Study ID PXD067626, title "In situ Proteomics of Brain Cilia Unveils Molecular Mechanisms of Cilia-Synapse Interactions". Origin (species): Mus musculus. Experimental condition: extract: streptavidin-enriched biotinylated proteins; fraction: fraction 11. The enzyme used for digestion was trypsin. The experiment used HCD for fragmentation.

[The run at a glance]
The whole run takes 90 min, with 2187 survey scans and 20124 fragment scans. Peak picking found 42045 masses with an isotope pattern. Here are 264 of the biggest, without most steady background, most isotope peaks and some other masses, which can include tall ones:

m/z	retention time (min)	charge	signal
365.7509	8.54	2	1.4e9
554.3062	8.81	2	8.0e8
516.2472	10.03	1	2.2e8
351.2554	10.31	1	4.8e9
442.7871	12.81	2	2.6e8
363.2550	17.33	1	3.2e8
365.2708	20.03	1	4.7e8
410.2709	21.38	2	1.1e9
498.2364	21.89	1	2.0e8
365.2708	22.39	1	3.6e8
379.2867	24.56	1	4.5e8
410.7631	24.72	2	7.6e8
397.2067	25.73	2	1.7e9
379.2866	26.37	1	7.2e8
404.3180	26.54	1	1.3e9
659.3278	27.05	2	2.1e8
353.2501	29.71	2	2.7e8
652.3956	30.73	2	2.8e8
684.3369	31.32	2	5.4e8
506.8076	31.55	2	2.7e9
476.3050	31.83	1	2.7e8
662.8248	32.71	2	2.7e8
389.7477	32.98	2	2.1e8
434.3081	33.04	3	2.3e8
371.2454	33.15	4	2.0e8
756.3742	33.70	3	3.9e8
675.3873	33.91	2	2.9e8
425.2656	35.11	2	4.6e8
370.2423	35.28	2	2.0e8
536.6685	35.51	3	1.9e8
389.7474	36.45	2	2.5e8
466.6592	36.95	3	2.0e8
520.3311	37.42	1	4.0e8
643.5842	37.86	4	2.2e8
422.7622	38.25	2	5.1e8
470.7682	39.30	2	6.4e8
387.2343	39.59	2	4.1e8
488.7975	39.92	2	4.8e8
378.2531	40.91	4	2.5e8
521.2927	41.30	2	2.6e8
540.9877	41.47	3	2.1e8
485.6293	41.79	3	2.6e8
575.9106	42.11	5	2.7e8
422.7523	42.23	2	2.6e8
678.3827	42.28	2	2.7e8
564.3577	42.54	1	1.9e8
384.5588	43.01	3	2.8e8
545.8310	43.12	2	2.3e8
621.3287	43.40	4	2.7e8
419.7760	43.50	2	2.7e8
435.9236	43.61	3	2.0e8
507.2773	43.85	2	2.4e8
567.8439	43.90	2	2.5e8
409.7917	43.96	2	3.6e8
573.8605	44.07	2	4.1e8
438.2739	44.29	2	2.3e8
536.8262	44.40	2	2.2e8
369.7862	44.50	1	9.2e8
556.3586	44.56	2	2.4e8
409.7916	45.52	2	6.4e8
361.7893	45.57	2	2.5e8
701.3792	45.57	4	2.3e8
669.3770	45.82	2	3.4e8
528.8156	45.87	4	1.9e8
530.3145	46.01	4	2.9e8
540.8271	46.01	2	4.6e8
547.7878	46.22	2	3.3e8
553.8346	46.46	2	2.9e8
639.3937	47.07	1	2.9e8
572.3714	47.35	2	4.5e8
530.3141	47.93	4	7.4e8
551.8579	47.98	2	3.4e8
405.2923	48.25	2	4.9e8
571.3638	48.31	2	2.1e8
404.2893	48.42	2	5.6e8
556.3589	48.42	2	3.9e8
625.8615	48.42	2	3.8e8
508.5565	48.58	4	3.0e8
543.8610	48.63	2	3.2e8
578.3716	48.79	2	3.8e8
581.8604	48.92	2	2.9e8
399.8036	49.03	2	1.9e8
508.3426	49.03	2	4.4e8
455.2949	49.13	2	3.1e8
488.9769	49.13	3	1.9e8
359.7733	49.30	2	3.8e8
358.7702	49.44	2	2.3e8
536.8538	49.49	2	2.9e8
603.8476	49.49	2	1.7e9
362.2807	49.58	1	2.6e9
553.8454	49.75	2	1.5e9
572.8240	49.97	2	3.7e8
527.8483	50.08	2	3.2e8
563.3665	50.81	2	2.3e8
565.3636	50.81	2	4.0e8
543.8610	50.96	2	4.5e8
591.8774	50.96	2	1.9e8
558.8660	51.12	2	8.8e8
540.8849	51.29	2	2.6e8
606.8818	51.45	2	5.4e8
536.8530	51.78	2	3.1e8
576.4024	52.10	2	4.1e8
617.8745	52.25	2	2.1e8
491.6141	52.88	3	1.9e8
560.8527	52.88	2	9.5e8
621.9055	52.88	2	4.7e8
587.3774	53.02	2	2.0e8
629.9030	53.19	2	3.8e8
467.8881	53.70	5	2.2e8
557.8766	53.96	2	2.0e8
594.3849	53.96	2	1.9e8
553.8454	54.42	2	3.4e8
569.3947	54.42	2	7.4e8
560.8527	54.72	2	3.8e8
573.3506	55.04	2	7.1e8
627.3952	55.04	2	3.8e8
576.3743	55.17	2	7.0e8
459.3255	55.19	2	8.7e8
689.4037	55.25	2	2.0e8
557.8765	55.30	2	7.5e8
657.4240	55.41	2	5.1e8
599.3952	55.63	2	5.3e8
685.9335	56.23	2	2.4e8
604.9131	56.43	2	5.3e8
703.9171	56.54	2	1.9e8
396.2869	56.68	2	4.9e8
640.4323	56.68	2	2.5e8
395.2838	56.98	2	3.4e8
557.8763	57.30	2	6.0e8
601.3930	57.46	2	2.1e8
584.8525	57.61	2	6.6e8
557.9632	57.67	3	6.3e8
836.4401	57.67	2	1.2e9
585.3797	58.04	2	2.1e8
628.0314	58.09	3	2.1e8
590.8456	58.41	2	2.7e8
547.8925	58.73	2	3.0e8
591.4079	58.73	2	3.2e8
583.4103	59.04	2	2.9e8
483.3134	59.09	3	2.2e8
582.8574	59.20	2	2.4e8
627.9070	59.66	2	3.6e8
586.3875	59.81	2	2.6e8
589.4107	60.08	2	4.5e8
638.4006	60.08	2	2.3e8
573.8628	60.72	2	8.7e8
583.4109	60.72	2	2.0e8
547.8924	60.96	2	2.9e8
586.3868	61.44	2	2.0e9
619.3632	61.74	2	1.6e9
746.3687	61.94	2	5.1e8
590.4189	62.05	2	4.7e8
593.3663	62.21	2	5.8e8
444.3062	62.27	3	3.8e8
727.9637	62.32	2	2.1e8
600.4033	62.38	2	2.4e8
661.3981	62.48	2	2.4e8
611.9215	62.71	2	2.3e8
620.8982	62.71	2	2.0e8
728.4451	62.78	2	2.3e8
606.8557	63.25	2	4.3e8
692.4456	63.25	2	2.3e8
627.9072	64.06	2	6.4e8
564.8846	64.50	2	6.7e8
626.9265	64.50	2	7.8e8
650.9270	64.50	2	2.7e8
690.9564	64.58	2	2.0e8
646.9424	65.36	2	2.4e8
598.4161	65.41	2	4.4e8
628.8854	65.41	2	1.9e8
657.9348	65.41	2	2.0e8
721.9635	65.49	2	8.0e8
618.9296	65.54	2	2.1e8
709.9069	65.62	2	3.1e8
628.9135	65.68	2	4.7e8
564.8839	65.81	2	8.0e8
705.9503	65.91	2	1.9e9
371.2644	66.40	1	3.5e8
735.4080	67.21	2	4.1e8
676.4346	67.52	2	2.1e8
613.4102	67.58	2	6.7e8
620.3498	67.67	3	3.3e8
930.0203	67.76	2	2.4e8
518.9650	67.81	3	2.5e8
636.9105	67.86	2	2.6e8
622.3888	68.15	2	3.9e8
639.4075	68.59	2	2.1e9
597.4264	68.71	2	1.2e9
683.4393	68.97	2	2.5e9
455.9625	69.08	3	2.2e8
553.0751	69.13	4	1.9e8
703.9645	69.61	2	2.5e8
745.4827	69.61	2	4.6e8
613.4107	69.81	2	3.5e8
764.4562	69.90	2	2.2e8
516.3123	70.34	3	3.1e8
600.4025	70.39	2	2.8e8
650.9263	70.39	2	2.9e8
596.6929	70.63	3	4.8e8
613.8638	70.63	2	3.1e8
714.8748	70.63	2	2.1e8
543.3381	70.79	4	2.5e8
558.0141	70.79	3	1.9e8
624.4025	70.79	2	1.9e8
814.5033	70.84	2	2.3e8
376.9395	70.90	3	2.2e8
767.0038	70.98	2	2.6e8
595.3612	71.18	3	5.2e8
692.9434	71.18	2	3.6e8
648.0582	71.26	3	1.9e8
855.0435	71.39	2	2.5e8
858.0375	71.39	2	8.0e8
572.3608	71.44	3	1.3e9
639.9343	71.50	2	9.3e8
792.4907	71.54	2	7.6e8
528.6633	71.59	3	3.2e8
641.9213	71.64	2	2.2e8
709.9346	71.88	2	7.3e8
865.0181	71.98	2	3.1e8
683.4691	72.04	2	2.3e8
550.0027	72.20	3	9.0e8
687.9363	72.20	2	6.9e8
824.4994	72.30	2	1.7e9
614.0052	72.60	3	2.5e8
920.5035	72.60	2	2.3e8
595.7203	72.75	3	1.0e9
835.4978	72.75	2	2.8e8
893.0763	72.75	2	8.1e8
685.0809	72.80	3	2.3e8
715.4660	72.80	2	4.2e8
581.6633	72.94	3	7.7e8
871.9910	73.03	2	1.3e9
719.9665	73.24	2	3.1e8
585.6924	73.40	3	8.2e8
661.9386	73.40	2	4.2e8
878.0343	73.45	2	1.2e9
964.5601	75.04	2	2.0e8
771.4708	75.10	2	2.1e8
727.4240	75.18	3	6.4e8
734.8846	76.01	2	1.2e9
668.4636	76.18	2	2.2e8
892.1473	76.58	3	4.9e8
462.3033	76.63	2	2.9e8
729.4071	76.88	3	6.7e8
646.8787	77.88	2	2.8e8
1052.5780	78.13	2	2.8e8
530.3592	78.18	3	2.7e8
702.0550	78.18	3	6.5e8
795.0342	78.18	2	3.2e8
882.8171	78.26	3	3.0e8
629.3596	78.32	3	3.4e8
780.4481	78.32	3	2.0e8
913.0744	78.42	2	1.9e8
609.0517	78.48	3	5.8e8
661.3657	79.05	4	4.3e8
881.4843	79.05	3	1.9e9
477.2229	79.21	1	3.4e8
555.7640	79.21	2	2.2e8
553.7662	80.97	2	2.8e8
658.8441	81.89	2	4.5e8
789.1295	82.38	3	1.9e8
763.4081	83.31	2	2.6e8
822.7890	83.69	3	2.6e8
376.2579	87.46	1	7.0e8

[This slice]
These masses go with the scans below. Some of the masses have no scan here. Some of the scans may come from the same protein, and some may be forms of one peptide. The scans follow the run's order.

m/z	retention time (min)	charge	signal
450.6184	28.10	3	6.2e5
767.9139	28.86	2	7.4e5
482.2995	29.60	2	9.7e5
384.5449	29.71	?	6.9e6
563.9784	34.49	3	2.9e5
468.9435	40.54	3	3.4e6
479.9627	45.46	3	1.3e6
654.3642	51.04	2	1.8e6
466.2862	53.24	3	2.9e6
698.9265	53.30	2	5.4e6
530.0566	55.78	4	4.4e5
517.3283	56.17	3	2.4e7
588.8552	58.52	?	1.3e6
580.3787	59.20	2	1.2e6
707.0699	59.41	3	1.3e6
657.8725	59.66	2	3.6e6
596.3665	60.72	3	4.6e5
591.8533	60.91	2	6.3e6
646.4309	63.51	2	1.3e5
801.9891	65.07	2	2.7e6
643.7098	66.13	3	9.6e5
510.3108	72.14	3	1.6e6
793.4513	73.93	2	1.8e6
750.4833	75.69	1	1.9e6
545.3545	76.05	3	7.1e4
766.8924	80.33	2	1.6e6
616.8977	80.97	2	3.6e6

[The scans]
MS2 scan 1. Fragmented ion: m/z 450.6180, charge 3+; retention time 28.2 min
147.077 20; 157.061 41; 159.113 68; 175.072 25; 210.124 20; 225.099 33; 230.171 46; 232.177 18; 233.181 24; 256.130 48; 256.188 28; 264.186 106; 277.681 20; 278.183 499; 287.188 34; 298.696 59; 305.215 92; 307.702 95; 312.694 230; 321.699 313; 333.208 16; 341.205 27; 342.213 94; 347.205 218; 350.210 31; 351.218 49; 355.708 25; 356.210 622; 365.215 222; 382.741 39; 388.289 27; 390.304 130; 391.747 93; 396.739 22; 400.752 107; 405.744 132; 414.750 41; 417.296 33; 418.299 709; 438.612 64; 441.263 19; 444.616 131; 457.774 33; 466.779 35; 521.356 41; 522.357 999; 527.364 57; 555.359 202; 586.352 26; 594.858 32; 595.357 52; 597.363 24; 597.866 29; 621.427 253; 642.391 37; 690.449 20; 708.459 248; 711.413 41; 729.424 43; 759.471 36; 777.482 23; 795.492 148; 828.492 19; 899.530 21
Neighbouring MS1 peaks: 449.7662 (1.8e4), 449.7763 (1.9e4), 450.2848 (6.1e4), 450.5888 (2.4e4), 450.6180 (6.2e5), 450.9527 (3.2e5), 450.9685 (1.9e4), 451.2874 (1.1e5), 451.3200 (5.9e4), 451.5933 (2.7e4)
Ions assigned:
147.077	int. SS-CO
157.061	int. SS-H2O
175.072	int. SS
225.099	int. HS
278.183	b2^2
305.215	cleaved tag
312.694	b3-H2O^2
321.699	b3^2
356.210	b4-H2O^2
365.215	b4^2
390.304	a1
405.744	b5-H2O^2
414.750	b5^2
418.299	b1
441.263	b6-H2O^2
444.616	precursor-H2O^3
457.774	y6-H2O^2
466.779	y6^2
522.357	y2
527.364	a2
555.359	b2
621.427	y3
642.391	b3
690.449	y4-H2O
708.459	y4
711.413	b4-H2O
729.424	b4
777.482	y5-H2O
795.492	y5
828.492	b5
899.530	b6
Putative IDs:
* (tmtpro)-IHSSVAK(tmtpro)	0.99

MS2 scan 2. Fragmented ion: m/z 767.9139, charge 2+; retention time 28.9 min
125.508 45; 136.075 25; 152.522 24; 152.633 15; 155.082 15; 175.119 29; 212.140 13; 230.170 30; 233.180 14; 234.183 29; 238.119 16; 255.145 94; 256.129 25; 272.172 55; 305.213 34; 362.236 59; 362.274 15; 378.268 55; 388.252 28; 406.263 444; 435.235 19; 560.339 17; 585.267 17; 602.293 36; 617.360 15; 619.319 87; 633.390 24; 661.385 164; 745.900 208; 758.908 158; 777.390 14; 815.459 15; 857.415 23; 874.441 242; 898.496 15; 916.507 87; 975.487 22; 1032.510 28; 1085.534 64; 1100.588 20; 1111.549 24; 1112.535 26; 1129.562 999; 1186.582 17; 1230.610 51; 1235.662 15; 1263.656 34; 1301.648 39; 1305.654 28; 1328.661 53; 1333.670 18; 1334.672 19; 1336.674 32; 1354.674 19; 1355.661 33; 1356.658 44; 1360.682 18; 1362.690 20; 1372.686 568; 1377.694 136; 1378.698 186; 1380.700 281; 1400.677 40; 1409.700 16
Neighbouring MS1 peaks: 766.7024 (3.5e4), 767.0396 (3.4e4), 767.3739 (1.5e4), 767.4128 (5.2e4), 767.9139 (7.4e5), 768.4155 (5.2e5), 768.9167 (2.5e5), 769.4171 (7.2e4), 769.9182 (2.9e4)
Ions assigned:
136.075	imm(Y)
155.082	int. PG
175.119	y1
238.119	int. PGT-H2O
255.145	y2-NH3
256.129	int. PGT
272.172	y2
305.213	cleaved tag
378.268	a1
406.263	b1
435.235	y3
560.339	b3
602.293	y5-NH3
619.319	y5
633.390	a4
661.385	b4
758.908	precursor-H2O^2
777.390	y7
815.459	b6
857.415	y8-NH3
874.441	y8
898.496	b7-H2O
916.507	b7
975.487	y9
1032.510	y10
1100.588	b9
1111.549	y11-H2O
1112.535	y11-NH3
1129.562	y11
1235.662	a10
1263.656	b10
Putative IDs:
* (tmtpro)-TPGTPGTPSYPR	0.99

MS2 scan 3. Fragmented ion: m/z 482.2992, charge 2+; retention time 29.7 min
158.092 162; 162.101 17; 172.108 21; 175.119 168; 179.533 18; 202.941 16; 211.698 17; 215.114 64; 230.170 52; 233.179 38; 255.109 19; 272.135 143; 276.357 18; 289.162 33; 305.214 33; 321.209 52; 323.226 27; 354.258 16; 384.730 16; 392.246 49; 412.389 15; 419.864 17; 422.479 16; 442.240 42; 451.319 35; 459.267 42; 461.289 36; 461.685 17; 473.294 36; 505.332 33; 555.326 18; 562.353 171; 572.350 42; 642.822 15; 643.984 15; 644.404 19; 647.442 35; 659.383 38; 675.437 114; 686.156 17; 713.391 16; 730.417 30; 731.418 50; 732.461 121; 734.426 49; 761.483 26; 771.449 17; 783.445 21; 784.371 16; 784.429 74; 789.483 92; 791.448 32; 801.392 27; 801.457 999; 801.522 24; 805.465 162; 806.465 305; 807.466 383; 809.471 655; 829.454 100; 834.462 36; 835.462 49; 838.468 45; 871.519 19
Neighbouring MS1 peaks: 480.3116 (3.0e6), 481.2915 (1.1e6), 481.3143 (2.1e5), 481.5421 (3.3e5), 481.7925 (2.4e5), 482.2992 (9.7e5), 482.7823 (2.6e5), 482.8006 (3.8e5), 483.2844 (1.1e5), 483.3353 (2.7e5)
Ions assigned:
158.092	y1-NH3
175.119	y1
215.114	y2-NH3
272.135	y3-NH3
289.162	y3
305.214	cleaved tag
392.246	b1
442.240	y5-NH3
459.267	y5
473.294	precursor-H2O^2
505.332	b2
555.326	y6-NH3
562.353	b3
572.350	y6
647.442	a4
675.437	b4
732.461	b5
761.483	a6
789.483	b6
Putative IDs:
* (tmtpro)-SLGLGGR	0.98

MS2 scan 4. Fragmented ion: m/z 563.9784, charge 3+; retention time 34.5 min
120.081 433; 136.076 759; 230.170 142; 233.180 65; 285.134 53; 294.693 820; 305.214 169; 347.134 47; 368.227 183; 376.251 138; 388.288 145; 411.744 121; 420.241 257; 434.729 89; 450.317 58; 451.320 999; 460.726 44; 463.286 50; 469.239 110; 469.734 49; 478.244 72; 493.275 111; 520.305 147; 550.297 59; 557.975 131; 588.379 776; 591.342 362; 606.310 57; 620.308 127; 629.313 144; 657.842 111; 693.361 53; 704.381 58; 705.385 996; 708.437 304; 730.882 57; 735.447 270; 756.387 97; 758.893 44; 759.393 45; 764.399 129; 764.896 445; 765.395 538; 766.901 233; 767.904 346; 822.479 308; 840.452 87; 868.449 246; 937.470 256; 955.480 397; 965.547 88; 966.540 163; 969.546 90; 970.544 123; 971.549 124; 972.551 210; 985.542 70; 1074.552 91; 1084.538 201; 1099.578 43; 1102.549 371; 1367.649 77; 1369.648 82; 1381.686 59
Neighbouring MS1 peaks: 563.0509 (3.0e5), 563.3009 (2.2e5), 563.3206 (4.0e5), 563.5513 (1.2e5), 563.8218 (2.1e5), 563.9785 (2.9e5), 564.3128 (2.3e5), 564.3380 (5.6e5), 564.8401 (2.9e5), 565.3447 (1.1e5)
Ions assigned:
120.081	imm(F)
136.076	imm(Y)
285.134	int. FH
294.693	y2^2
305.214	cleaved tag
368.227	y3^2
376.251	b1
411.744	y4^2
451.320	y1
463.286	b2
493.275	y5^2
520.305	b3
550.297	y6^2
557.975	precursor-H2O^3
588.379	y2
591.342	b4
620.308	b9^2
657.842	y9^2
705.385	b5
735.447	y3
822.479	y4
840.452	a6
868.449	b6
937.470	b7-H2O
955.480	b7
985.542	y5
1074.552	a8
1084.538	b8-H2O
1099.578	y6
1102.549	b8
Putative IDs:
* (tmtpro)-ASGANYSFHK(tmtpro)	0.99

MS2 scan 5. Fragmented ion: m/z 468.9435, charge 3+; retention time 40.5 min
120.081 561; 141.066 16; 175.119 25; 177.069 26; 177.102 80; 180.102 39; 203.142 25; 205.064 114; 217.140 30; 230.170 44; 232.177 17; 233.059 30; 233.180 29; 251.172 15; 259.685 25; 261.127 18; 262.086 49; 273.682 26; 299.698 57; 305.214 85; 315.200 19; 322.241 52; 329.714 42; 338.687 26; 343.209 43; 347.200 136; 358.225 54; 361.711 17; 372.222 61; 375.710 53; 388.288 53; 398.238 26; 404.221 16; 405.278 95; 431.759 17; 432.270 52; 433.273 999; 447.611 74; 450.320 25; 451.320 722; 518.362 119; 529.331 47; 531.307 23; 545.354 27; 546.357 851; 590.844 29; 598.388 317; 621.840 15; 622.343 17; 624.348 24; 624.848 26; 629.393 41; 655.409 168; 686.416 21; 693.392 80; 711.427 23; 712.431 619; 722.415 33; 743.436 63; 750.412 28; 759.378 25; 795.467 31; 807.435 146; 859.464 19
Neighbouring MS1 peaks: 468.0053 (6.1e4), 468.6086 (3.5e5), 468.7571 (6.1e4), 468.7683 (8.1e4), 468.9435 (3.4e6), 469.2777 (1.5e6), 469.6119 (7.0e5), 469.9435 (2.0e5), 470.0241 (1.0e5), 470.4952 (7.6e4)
Ions assigned:
120.081	imm(F)
177.069	int. M(ox)G-CO
205.064	int. M(ox)G
261.127	int. IM(ox)
262.086	int. M(ox)GG
299.698	y2^2
305.214	cleaved tag
405.278	a1
433.273	b1
447.611	precursor-CH4SO^3
451.320	y1
518.362	a2
529.331	b2-NH3
546.357	b2
598.388	y2
629.393	b3-CH4SO
655.409	y3
686.416	b4-CH4SO
693.392	b3
712.431	y4
722.415	a4
743.436	b5-CH4SO
750.412	b4
795.467	y5-CH4SO
807.435	b5
859.464	y5
Putative IDs:
* (tmtpro)-QIM(ox)GGFK(tmtpro)	0.99

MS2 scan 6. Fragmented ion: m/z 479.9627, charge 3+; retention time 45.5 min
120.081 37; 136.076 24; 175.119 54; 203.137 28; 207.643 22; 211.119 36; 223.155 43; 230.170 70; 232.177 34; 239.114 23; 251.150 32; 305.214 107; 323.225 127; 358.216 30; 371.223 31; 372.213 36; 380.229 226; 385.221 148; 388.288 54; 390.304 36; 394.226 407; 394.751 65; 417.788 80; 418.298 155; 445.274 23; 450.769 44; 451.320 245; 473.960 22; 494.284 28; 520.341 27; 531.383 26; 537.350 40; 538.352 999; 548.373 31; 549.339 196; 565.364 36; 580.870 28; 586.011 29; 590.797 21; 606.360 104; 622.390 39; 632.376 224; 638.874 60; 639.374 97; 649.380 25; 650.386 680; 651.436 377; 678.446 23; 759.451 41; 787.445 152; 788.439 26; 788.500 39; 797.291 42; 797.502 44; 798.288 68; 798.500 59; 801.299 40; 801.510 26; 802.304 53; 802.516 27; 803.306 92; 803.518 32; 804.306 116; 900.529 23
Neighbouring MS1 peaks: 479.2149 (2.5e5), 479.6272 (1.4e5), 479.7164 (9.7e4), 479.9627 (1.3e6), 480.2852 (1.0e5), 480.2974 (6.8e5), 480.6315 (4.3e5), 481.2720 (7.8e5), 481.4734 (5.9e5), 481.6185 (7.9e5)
Ions assigned:
211.119	int. TH-CO
223.155	int. HI-CO
239.114	int. TH
251.150	int. HI
305.214	cleaved tag
385.221	b4-H2O^2
390.304	a1
394.226	b4^2
394.751	y4^2
418.298	b1
445.274	y5^2
450.769	b5^2
451.320	y1
473.960	precursor-H2O^3
494.284	b6^2
520.341	y2-H2O
538.352	y2
549.339	b2
622.390	a3
632.376	b3-H2O
650.386	b3
651.436	y3
759.451	a4
787.445	b4
788.500	y4
900.529	b5
Putative IDs:
* (tmtpro)-LMTHISK(tmtpro)	0.99

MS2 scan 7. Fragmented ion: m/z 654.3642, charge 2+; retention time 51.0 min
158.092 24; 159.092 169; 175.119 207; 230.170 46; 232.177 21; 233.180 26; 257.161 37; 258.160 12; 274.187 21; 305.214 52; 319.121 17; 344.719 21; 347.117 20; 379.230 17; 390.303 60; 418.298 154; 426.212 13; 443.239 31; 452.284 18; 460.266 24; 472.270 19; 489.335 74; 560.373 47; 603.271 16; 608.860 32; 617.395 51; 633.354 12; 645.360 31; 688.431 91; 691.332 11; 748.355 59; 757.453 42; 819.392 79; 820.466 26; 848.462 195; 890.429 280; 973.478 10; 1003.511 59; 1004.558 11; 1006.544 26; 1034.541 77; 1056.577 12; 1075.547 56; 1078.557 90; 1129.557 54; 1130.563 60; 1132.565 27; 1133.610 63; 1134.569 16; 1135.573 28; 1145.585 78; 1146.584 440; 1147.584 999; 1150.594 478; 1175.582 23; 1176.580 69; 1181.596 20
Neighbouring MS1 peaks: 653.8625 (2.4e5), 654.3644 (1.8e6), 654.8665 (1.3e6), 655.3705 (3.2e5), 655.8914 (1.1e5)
Ions assigned:
158.092	y1-NH3
159.092	imm(W)
175.119	y1
257.161	y2-NH3
274.187	y2
305.214	cleaved tag
390.303	a1
418.298	b1
443.239	y3-NH3
460.266	y3
489.335	b2
560.373	b3
603.271	y4-NH3
617.395	b4
645.360	precursor-H2O^2
688.431	b5
691.332	y5
748.355	y6
819.392	y7
820.466	a6
848.462	b6
890.429	y8
1006.544	a7
1034.541	b7
1133.610	b8
Putative IDs:
* (tmtpro)-LAAGAC(cam)WVR	0.99

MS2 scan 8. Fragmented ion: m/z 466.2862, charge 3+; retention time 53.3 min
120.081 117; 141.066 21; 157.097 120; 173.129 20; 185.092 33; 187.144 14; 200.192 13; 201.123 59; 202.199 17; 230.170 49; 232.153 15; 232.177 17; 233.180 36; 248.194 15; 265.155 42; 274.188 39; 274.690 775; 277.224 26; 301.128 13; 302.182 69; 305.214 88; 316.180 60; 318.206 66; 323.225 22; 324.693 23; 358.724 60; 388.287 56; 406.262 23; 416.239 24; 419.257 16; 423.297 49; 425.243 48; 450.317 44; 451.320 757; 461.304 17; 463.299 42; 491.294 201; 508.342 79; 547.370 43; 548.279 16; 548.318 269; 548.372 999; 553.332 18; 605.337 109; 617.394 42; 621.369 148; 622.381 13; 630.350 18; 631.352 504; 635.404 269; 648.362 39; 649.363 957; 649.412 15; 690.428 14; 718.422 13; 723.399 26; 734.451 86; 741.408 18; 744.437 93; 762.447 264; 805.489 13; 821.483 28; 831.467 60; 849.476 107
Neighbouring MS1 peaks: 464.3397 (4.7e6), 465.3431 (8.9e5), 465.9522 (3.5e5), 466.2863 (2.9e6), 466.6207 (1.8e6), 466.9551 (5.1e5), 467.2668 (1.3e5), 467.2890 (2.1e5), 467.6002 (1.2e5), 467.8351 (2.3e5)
Ions assigned:
157.097	int. SP-CO
173.129	int. IS-CO
185.092	int. SP
201.123	int. IS
274.690	y2^2
305.214	cleaved tag
318.206	y3^2
451.320	y1
463.299	a1
491.294	b1
548.318	b2
548.372	y2
617.394	y3-H2O
621.369	a3
631.352	b3-H2O
635.404	y3
649.363	b3
734.451	a4
744.437	b4-H2O
762.447	b4
821.483	a5
831.467	b5-H2O
849.476	b5
Putative IDs:
* (tmtpro)-WGTISPK(tmtpro)	0.99

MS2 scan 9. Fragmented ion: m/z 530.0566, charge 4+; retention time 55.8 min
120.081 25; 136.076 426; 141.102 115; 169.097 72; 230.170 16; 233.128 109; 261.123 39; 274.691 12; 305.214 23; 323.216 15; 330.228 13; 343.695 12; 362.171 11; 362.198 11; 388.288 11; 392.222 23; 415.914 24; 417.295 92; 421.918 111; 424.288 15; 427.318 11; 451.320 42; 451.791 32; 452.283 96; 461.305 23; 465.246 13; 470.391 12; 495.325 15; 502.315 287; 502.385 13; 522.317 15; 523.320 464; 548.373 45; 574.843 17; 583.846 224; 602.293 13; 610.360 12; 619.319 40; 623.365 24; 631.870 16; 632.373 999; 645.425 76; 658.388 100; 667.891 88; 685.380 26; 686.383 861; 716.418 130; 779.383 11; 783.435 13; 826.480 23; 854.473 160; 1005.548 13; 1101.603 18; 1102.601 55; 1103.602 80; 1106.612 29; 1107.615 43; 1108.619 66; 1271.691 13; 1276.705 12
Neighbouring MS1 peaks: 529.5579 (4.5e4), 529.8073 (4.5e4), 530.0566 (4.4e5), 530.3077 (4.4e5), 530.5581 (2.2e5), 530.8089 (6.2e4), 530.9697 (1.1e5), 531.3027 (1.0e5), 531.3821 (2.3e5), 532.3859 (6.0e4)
Ions assigned:
120.081	imm(F)
136.076	imm(Y)
141.102	int. PA-CO
169.097	int. PA
233.128	int. YP-CO
261.123	int. YP
274.691	y2^2
305.214	cleaved tag
323.216	y3^2
362.171	int. PYT
421.918	y8^3
424.288	a1
451.320	y1
451.791	y5^2
452.283	b1
495.325	a2
502.315	y6^2
523.320	b2
548.373	y2
574.843	y7-H2O^2
583.846	y7^2
619.319	int. PYTTR
623.365	y8-H2O^2
632.373	y8^2
645.425	y3
658.388	a3
667.891	y9^2
686.383	b3
716.418	y10^2
783.435	b4
826.480	a5
854.473	b5
Putative IDs:
* (tmtpro)-FAYPAPYTTRPPK(tmtpro)	0.99

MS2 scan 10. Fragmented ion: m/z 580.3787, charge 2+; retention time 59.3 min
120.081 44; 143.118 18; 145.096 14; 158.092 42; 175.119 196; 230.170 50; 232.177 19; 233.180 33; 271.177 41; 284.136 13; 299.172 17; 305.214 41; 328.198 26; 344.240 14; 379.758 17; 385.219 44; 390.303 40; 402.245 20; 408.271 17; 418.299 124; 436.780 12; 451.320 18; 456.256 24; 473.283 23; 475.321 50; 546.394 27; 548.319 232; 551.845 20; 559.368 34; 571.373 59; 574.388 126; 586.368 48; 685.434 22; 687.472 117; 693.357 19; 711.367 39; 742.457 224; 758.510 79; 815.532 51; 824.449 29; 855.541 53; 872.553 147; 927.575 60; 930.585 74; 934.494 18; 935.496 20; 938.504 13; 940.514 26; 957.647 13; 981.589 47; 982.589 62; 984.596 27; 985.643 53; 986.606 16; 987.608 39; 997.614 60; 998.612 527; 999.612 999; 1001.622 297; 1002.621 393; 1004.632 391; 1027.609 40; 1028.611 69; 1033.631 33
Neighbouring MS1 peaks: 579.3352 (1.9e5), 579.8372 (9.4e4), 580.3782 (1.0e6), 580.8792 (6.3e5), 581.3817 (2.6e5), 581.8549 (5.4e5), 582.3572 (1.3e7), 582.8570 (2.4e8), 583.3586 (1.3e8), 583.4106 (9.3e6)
Ions assigned:
158.092	y1-NH3
175.119	y1
271.177	y2-NH3
299.172	int. IAGG
305.214	cleaved tag
328.198	y3-NH3
385.219	y4-NH3
390.303	a1
402.245	y4
418.299	b1
456.256	y5-NH3
473.283	y5
475.321	b2
546.394	a3
571.373	precursor-H2O^2
574.388	b3
586.368	y6
685.434	y7
687.472	b4
742.457	y8
758.510	b5
815.532	b6
872.553	b7
957.647	a8
985.643	b8
Putative IDs:
* (tmtpro)-LGVIAGGIR	0.99

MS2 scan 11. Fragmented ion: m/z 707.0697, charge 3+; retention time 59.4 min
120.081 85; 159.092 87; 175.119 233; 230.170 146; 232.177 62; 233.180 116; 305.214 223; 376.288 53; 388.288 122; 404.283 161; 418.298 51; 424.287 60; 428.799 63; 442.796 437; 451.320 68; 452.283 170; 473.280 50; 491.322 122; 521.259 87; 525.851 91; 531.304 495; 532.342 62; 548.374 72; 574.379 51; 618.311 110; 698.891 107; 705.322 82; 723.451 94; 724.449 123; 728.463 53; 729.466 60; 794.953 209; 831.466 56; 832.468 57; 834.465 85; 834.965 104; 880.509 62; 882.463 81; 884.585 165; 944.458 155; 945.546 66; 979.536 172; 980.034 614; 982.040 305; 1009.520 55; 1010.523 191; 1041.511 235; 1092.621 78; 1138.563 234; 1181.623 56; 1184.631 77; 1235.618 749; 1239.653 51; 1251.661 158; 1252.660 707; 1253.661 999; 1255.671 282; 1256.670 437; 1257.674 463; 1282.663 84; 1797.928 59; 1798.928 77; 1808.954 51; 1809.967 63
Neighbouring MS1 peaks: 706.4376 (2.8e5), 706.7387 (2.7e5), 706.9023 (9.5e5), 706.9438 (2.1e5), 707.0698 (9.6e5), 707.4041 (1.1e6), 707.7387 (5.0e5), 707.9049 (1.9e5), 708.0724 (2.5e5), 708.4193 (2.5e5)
Ions assigned:
120.081	imm(F)
159.092	imm(W)
175.119	y1
305.214	cleaved tag
424.287	a1
442.796	b2^2
452.283	b1
491.322	b3^2
521.259	y9^2
531.304	y4
618.311	y11^2
794.953	b9^2
834.465	y12^2
834.965	y12^2 M+1
884.585	b2
944.458	y8
1041.511	y9
1138.563	y10
1235.618	y11
Putative IDs:
* (tmtpro)-FK(tmtpro)PPPPNSDIGWR	0.99

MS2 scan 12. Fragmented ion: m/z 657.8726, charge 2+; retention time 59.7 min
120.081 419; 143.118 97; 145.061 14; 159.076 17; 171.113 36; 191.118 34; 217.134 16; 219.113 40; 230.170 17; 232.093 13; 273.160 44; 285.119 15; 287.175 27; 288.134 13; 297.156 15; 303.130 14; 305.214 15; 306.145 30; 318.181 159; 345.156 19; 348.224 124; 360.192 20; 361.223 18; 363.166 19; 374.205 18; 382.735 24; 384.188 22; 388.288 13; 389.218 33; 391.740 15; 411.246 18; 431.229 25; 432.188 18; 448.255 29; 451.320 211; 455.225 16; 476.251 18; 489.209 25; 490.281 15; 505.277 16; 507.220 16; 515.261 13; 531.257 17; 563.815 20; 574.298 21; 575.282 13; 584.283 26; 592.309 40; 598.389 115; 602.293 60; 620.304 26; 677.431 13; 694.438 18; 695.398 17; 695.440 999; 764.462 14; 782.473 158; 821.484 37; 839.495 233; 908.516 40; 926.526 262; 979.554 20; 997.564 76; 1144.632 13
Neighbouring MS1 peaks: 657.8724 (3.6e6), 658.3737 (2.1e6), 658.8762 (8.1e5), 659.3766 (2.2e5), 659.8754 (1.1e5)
Ions assigned:
120.081	imm(F)
143.118	a2
145.061	int. SG
159.076	int. AS
171.113	b2
191.118	int. FA-CO
219.113	int. FA
232.093	int. SGS
288.134	int. FAS-H2O
303.130	int. ASGS
305.214	cleaved tag
306.145	int. FAS
318.181	b3
361.223	a4
363.166	int. FASG
389.218	b4
411.246	y5-H2O^2
448.255	a5
451.320	y1
476.251	b5
490.281	y7-H2O^2
515.261	b6-H2O
563.815	y8-H2O^2
592.309	a7
598.389	y2
602.293	b7-H2O
620.304	b7
677.431	y3-H2O
695.440	y3
764.462	y4-H2O
782.473	y4
821.484	y5-H2O
839.495	y5
908.516	y6-H2O
926.526	y6
979.554	y7-H2O
997.564	y7
1144.632	y8
Putative IDs:
* GIFASGSPFK(tmtpro)	0.99

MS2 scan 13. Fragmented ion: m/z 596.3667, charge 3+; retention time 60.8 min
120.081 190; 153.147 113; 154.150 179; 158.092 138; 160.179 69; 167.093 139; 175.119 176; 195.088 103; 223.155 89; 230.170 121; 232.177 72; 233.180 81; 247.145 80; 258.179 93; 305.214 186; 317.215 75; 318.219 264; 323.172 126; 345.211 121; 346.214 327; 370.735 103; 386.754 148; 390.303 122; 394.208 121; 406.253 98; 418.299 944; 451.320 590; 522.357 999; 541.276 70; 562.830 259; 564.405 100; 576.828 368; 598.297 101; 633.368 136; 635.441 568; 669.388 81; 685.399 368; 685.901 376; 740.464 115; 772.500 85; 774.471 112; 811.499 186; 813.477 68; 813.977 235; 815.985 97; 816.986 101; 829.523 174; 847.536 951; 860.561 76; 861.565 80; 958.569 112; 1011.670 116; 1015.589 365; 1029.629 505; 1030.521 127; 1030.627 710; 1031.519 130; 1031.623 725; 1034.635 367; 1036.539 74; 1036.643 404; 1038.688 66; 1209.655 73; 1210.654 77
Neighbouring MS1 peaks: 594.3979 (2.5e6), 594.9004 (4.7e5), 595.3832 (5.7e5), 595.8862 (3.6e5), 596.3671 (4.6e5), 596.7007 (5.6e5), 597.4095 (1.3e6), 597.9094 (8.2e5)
Ions assigned:
120.081	imm(F)
305.214	cleaved tag
323.172	int. PPQ
386.754	y4^2
390.303	a1
394.208	int. PPQA
418.299	b1
451.320	y1
522.357	y2
541.276	int. PPQAF
576.828	b8^2
598.297	int. PPQAFG
633.368	b9^2
635.441	y3
685.399	y10^2
685.901	y10^2 M+1
740.464	b4
772.500	y4
811.499	b5
829.523	y5
958.569	b6
1015.589	b7
Putative IDs:
* (tmtpro)-LPPQAFGHIAK(tmtpro)	0.99

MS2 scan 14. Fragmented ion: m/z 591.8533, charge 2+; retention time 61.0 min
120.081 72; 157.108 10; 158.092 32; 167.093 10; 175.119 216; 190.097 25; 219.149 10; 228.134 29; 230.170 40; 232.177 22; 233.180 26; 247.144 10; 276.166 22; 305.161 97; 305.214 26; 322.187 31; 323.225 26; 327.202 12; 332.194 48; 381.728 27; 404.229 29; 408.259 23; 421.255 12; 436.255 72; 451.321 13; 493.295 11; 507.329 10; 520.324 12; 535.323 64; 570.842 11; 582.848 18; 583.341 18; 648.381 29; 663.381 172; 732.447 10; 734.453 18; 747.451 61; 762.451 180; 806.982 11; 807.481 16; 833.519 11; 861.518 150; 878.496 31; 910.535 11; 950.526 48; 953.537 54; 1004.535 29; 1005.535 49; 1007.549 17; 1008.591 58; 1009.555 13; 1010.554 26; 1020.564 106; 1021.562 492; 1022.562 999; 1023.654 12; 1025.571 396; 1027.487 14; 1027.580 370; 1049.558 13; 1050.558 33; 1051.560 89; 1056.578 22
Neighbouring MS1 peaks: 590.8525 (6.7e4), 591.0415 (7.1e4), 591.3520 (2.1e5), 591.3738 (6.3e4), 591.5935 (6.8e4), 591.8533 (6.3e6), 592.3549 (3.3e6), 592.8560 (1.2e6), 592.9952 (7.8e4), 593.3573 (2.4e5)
Ions assigned:
120.081	imm(F)
157.108	y1-H2O
158.092	y1-NH3
175.119	y1
305.161	y2-NH3
305.214	cleaved tag
322.187	y2
327.202	int. VQV
404.229	y3-NH3
408.259	a1
421.255	y3
436.255	b1
507.329	a2
520.324	y4
535.323	b2
582.848	precursor-H2O^2
583.341	precursor-NH3^2
648.381	y5
663.381	b3
734.453	a4
747.451	y6
762.451	b4
833.519	a5
861.518	b5
1008.591	b6
Putative IDs:
* (tmtpro)-MVQVVFR	0.99

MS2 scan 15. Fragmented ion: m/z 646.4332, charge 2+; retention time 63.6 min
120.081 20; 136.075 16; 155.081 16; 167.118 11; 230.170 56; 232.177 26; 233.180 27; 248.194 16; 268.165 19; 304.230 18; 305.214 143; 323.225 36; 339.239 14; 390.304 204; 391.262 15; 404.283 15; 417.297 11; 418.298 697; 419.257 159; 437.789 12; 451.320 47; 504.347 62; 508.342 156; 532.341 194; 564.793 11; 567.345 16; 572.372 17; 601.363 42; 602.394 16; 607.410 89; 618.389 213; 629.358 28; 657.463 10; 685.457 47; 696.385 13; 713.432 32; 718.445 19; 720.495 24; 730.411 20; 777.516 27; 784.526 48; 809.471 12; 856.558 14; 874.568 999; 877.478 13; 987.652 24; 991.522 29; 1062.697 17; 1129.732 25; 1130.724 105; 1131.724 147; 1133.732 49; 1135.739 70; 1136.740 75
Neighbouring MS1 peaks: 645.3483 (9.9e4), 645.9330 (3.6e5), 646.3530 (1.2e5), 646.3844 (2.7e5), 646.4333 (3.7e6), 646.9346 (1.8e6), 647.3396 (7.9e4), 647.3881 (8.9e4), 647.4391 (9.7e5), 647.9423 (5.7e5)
Ions assigned:
155.081	int. PG
268.165	int. PGL
305.214	cleaved tag
390.304	a1
418.298	b1
437.789	y6^2
451.320	y1
508.342	y2
572.372	b3
607.410	y3
657.463	a4
685.457	b4
720.495	y4
777.516	y5
784.526	b5
874.568	y6
Putative IDs:
* (tmtpro)-IPGLVGK(tmtpro)	0.99

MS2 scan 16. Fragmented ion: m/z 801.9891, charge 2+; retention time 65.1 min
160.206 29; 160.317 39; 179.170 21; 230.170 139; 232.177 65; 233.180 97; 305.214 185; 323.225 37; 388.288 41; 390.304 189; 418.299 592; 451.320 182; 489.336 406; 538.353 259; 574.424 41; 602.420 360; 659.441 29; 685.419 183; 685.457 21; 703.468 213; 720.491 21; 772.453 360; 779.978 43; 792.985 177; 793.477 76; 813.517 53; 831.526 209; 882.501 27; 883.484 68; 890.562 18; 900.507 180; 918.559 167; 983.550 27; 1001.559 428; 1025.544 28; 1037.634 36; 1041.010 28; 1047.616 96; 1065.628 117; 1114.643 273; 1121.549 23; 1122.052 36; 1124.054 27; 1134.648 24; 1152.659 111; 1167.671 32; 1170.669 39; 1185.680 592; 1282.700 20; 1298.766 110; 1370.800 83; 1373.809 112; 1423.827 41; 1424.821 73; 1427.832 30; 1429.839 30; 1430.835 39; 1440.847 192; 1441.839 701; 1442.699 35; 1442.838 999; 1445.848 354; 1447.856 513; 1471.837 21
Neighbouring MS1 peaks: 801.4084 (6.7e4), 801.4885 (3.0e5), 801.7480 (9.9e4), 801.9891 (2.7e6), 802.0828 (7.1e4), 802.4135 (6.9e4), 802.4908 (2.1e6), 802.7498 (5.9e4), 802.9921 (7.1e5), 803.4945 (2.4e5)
Ions assigned:
305.214	cleaved tag
390.304	a1
418.299	b1
451.320	y1
489.336	b2
538.353	y2
574.424	a3
602.420	b3
685.419	y3
685.457	b4-H2O
703.468	b4
772.453	y4
792.985	precursor-H2O^2
793.477	precursor-NH3^2
813.517	b5-H2O
831.526	b5
882.501	y5-H2O
883.484	y5-NH3
890.562	a6
900.507	y5
918.559	b6
983.550	y6-H2O
1001.559	y6
1037.634	a7
1047.616	b7-H2O
1065.628	b7
1114.643	y7
1134.648	b8-H2O
1152.659	b8
1167.671	y8-H2O
1185.680	y8
Putative IDs:
* (tmtpro)-IALTQSFSK(tmtpro)	0.99

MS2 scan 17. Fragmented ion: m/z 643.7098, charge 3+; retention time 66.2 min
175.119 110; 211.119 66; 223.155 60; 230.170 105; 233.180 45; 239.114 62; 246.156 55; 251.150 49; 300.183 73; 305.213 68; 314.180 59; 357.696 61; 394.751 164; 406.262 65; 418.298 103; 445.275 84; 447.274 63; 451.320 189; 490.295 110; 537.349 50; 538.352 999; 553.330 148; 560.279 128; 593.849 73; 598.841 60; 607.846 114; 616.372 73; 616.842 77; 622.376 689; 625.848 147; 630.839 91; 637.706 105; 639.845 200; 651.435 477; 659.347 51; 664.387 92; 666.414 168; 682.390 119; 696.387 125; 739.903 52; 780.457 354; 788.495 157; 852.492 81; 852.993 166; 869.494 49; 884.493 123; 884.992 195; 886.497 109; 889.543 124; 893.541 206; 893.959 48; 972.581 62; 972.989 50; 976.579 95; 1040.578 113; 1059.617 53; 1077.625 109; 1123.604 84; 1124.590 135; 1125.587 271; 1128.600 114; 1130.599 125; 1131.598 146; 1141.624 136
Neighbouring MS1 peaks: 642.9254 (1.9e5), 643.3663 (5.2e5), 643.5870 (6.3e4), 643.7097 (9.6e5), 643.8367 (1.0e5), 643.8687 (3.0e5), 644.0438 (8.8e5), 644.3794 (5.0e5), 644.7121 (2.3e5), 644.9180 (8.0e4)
Compared with scan 6, this peptide measures about 491.24 Da heavier. Shared peaks include that scan's y1, y2, y3, y4, y4^2 and y5^2. Shifted by that mass, divided by the ion's charge: that scan's b2 to 1040.578 (b6 here), b3 to 1141.624 (b7 here), b4^2 to 639.845 (b8^2 here), b5^2 to 696.387 (b9^2 here), b6^2 to 739.903 (b10^2 here).
Ions assigned:
211.119	int. TH-CO
223.155	int. HI-CO
239.114	int. TH
251.150	int. HI
305.213	cleaved tag
394.751	y4^2
406.262	b1
445.275	y5^2
451.320	y1
538.352	y2
553.330	b2
622.376	precursor-CH4SO^3
630.839	b8-H2O^2
637.706	precursor-H2O^3
639.845	b8^2
651.435	y3
666.414	b3
696.387	b9^2
739.903	b10^2
780.457	b4
788.495	y4
889.543	y5
893.541	b5
972.581	y6-CH4SO
976.579	b6-CH4SO
1040.578	b6
1077.625	b7-CH4SO
1123.604	b7-H2O
1124.590	b7-NH3
1141.624	b7
Putative IDs:
* (tmtpro)-TFINLM(ox)THISK(tmtpro)	0.99

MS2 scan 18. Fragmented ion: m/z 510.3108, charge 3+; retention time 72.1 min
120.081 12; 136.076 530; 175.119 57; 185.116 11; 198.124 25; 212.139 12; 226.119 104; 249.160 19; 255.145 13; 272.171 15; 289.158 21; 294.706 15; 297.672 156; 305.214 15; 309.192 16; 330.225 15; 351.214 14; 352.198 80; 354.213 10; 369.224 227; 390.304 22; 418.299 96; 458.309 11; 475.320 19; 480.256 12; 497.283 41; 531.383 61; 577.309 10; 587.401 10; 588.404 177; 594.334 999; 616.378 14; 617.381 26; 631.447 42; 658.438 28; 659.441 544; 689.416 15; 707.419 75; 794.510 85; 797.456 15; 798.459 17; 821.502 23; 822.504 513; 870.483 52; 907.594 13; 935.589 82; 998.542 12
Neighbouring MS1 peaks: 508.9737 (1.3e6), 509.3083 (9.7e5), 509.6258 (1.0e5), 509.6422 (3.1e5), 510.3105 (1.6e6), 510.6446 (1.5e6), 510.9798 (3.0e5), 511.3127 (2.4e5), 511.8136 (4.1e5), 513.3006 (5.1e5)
Ions assigned:
136.076	imm(Y)
175.119	y1
185.116	y3^2
198.124	int. PQ-CO
226.119	int. PQ
255.145	y2-NH3
272.171	y2
289.158	y5-NH3^2
297.672	y5^2
305.214	cleaved tag
351.214	y3-H2O
352.198	y3-NH3
354.213	y6^2
369.224	y3
390.304	a1
418.299	b1
480.256	y4-NH3
497.283	y4
531.383	b2
577.309	y5-NH3
588.404	b3
594.334	y5
631.447	a4
659.441	b4
707.419	y6
794.510	a5
822.504	b5
870.483	y7
907.594	a6
935.589	b6
998.542	y9
Putative IDs:
* (tmtpro)-LIGAYLPQPPR	0.99

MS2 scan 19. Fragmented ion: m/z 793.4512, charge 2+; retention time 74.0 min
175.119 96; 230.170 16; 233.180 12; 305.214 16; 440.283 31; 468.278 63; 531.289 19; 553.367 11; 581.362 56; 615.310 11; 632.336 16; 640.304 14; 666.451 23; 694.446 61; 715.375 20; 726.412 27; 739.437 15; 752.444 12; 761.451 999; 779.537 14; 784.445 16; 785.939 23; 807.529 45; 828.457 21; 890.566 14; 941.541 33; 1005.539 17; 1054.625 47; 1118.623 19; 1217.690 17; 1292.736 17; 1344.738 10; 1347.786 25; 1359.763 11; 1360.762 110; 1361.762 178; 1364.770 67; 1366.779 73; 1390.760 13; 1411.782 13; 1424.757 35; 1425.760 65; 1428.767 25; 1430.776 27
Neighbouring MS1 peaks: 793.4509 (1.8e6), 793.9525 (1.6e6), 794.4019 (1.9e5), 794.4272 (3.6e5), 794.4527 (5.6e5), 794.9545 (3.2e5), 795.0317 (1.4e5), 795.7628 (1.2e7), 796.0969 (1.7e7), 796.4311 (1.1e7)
Ions assigned:
175.119	y1
305.214	cleaved tag
440.283	a1
468.278	b1
531.289	y4
553.367	a2
581.362	b2
615.310	y5-NH3
632.336	y5
666.451	a3
694.446	b3
715.375	y6-CH4SO
761.451	precursor-CH4SO^2
779.537	a4
784.445	precursor-H2O^2
807.529	b4
828.457	y7-CH4SO
890.566	b5-CH4SO
941.541	y8-CH4SO
1005.539	y8
1054.625	y9-CH4SO
1118.623	y9
1347.786	b9-CH4SO
1411.782	b9
Putative IDs:
* (tmtpro)-YIILM(ox)TLQDR	0.99

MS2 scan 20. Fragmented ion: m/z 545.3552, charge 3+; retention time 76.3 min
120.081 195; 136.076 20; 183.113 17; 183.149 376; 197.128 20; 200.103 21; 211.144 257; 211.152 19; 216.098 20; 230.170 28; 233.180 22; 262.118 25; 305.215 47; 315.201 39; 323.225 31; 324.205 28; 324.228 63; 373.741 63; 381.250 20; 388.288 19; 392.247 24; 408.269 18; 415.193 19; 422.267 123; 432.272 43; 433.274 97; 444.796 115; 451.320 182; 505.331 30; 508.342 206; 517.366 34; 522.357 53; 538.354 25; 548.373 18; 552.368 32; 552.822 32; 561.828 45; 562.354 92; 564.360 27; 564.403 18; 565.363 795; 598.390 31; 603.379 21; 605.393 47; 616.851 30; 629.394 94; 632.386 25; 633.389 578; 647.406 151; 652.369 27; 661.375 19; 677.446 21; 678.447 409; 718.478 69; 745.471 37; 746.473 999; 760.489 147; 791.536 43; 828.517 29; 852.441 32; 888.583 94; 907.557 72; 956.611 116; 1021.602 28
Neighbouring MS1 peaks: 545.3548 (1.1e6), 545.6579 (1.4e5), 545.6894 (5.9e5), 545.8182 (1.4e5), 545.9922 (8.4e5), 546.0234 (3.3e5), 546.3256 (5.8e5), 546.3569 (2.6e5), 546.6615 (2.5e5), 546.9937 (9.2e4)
Ions assigned:
183.149	int. IP-CO
211.144	int. IP
305.215	cleaved tag
324.228	int. IPI
381.250	int. PILG
392.247	b1
444.796	y6^2
451.320	y1
505.331	b2
508.342	y2
562.354	b3
565.363	y3
605.393	a4
633.389	b4
678.447	y4
718.478	a5
746.473	b5
791.536	y5
888.583	y6
956.611	b7
Putative IDs:
* (tmtpro)-SLGAIPILGGK(tmtpro)	0.99

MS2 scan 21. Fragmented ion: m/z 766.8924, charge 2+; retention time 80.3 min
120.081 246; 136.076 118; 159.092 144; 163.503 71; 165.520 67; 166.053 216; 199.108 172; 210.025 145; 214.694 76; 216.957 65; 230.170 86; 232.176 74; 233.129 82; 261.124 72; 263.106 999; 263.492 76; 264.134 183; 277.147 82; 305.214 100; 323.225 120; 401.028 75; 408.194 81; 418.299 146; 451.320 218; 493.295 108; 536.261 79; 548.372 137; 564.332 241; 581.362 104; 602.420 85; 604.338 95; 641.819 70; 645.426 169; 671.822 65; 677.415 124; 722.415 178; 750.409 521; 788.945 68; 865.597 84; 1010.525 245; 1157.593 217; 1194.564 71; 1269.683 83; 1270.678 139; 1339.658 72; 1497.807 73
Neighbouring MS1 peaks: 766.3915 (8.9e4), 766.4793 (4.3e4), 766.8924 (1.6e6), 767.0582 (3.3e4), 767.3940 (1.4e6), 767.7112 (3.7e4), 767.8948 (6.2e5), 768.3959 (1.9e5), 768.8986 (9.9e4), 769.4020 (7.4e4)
Ions assigned:
120.081	imm(F)
136.076	imm(Y)
159.092	imm(W)
166.053	y1
199.108	y2-CH4SO
233.129	int. PY-CO
261.124	int. PY
263.106	y2
305.214	cleaved tag
408.194	int. PYF
493.295	b2
564.332	b3
722.415	a4
750.409	b4
1010.525	b6
1157.593	b7
1270.678	b8
Putative IDs:
* (tmtpro)-STAWPYFLPM(ox)	0.95

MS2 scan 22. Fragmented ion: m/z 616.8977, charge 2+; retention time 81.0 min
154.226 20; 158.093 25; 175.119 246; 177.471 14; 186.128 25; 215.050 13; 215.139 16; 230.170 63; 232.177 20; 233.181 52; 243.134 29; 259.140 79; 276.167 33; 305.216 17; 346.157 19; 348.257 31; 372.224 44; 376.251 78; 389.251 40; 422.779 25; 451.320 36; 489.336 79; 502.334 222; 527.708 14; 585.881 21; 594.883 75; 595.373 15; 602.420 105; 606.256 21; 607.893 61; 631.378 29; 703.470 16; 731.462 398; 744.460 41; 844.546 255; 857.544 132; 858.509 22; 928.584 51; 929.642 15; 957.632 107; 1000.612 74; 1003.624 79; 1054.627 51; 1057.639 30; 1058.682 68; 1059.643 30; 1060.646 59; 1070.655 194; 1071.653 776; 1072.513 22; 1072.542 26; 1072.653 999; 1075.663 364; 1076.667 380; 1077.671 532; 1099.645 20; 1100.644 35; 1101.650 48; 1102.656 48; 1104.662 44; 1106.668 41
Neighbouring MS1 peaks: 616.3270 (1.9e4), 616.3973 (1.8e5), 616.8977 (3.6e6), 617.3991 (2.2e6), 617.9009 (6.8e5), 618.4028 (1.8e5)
Ions assigned:
158.093	y1-NH3
175.119	y1
259.140	y2-NH3
276.167	y2
305.216	cleaved tag
348.257	a1
372.224	y3-NH3
376.251	b1
389.251	y3
489.336	b2
502.334	y4
602.420	b3
607.893	precursor-H2O^2
631.378	y5
703.470	a4
731.462	b4
744.460	y6
844.546	b5
857.544	y7
957.632	b6
1058.682	b7
Putative IDs:
* (tmtpro)-ALLELLTR	0.99

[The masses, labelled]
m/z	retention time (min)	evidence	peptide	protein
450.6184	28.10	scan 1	(tmtpro)-IHSSVAK(tmtpro)	Atp5f1c
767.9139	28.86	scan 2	(tmtpro)-TPGTPGTPSYPR	Map2
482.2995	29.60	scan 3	(tmtpro)-SLGLGGR	Map2
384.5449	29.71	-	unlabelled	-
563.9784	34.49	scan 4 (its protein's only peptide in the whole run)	(tmtpro)-ASGANYSFHK(tmtpro)	Dbnl (rests on one peptide)
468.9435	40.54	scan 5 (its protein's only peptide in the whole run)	(tmtpro)-QIM(ox)GGFK(tmtpro)	Pacsin1 (rests on one peptide)
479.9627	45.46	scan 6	(tmtpro)-LMTHISK(tmtpro)	Atp6v1h
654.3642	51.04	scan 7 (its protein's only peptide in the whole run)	(tmtpro)-LAAGAC(cam)WVR	Fa2h (rests on one peptide)
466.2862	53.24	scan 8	(tmtpro)-WGTISPK(tmtpro)	Dip2c
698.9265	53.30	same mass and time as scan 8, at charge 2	(tmtpro)-WGTISPK(tmtpro)	Dip2c
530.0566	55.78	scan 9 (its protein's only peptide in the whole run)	(tmtpro)-FAYPAPYTTRPPK(tmtpro)	Mpp1 (rests on one peptide)
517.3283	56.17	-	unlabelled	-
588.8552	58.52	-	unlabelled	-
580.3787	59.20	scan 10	(tmtpro)-LGVIAGGIR	Me3
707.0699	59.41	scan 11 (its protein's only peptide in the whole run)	(tmtpro)-FK(tmtpro)PPPPNSDIGWR	Gclc (rests on one peptide)
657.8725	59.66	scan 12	GIFASGSPFK(tmtpro)	Me3
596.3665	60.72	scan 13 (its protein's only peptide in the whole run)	(tmtpro)-LPPQAFGHIAK(tmtpro)	Fbxl4 (rests on one peptide)
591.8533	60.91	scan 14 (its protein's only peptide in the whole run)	(tmtpro)-MVQVVFR	Acp6 (rests on one peptide)
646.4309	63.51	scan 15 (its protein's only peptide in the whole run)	(tmtpro)-IPGLVGK(tmtpro)	Cyp2d22 (rests on one peptide)
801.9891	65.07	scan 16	(tmtpro)-IALTQSFSK(tmtpro)	Dip2c
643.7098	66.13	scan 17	(tmtpro)-TFINLM(ox)THISK(tmtpro)	Atp6v1h
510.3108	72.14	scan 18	(tmtpro)-LIGAYLPQPPR	Dip2c
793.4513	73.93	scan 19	(tmtpro)-YIILM(ox)TLQDR	Me3
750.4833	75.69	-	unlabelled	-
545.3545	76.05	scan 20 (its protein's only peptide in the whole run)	(tmtpro)-SLGAIPILGGK(tmtpro)	Slc15a2 (rests on one peptide)
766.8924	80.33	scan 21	(tmtpro)-STAWPYFLPM(ox)	Atp6v1h
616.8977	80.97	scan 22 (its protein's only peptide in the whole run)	(tmtpro)-ALLELLTR	Adap1 (rests on one peptide)

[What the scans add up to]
- Scans 2 and 3: 2 peptides of Microtubule-associated protein 2 (Map2, P20357). These scans cover residues 687-693 and 1617-1628 of its 1828 residues.
- Scans 6, 17 and 21: 3 peptides of V-type proton ATPase subunit H (Atp6v1h, Q8BVE3). These scans cover residues 76-86 and 120-129 of its 483 residues.
- Scans 8, 16 and 18: 3 peptides of Disco interacting protein 2 homolog C (Dip2c, E9PWR4). These scans cover residues 43-53, 327-333 and 1274-1282 of its 1557 residues.
- Scans 10, 12 and 19: 3 peptides of NADP-dependent malic enzyme, mitochondrial (Me3, Q8BMF3). These scans cover residues 107-116, 463-472 and 498-506 of its 604 residues.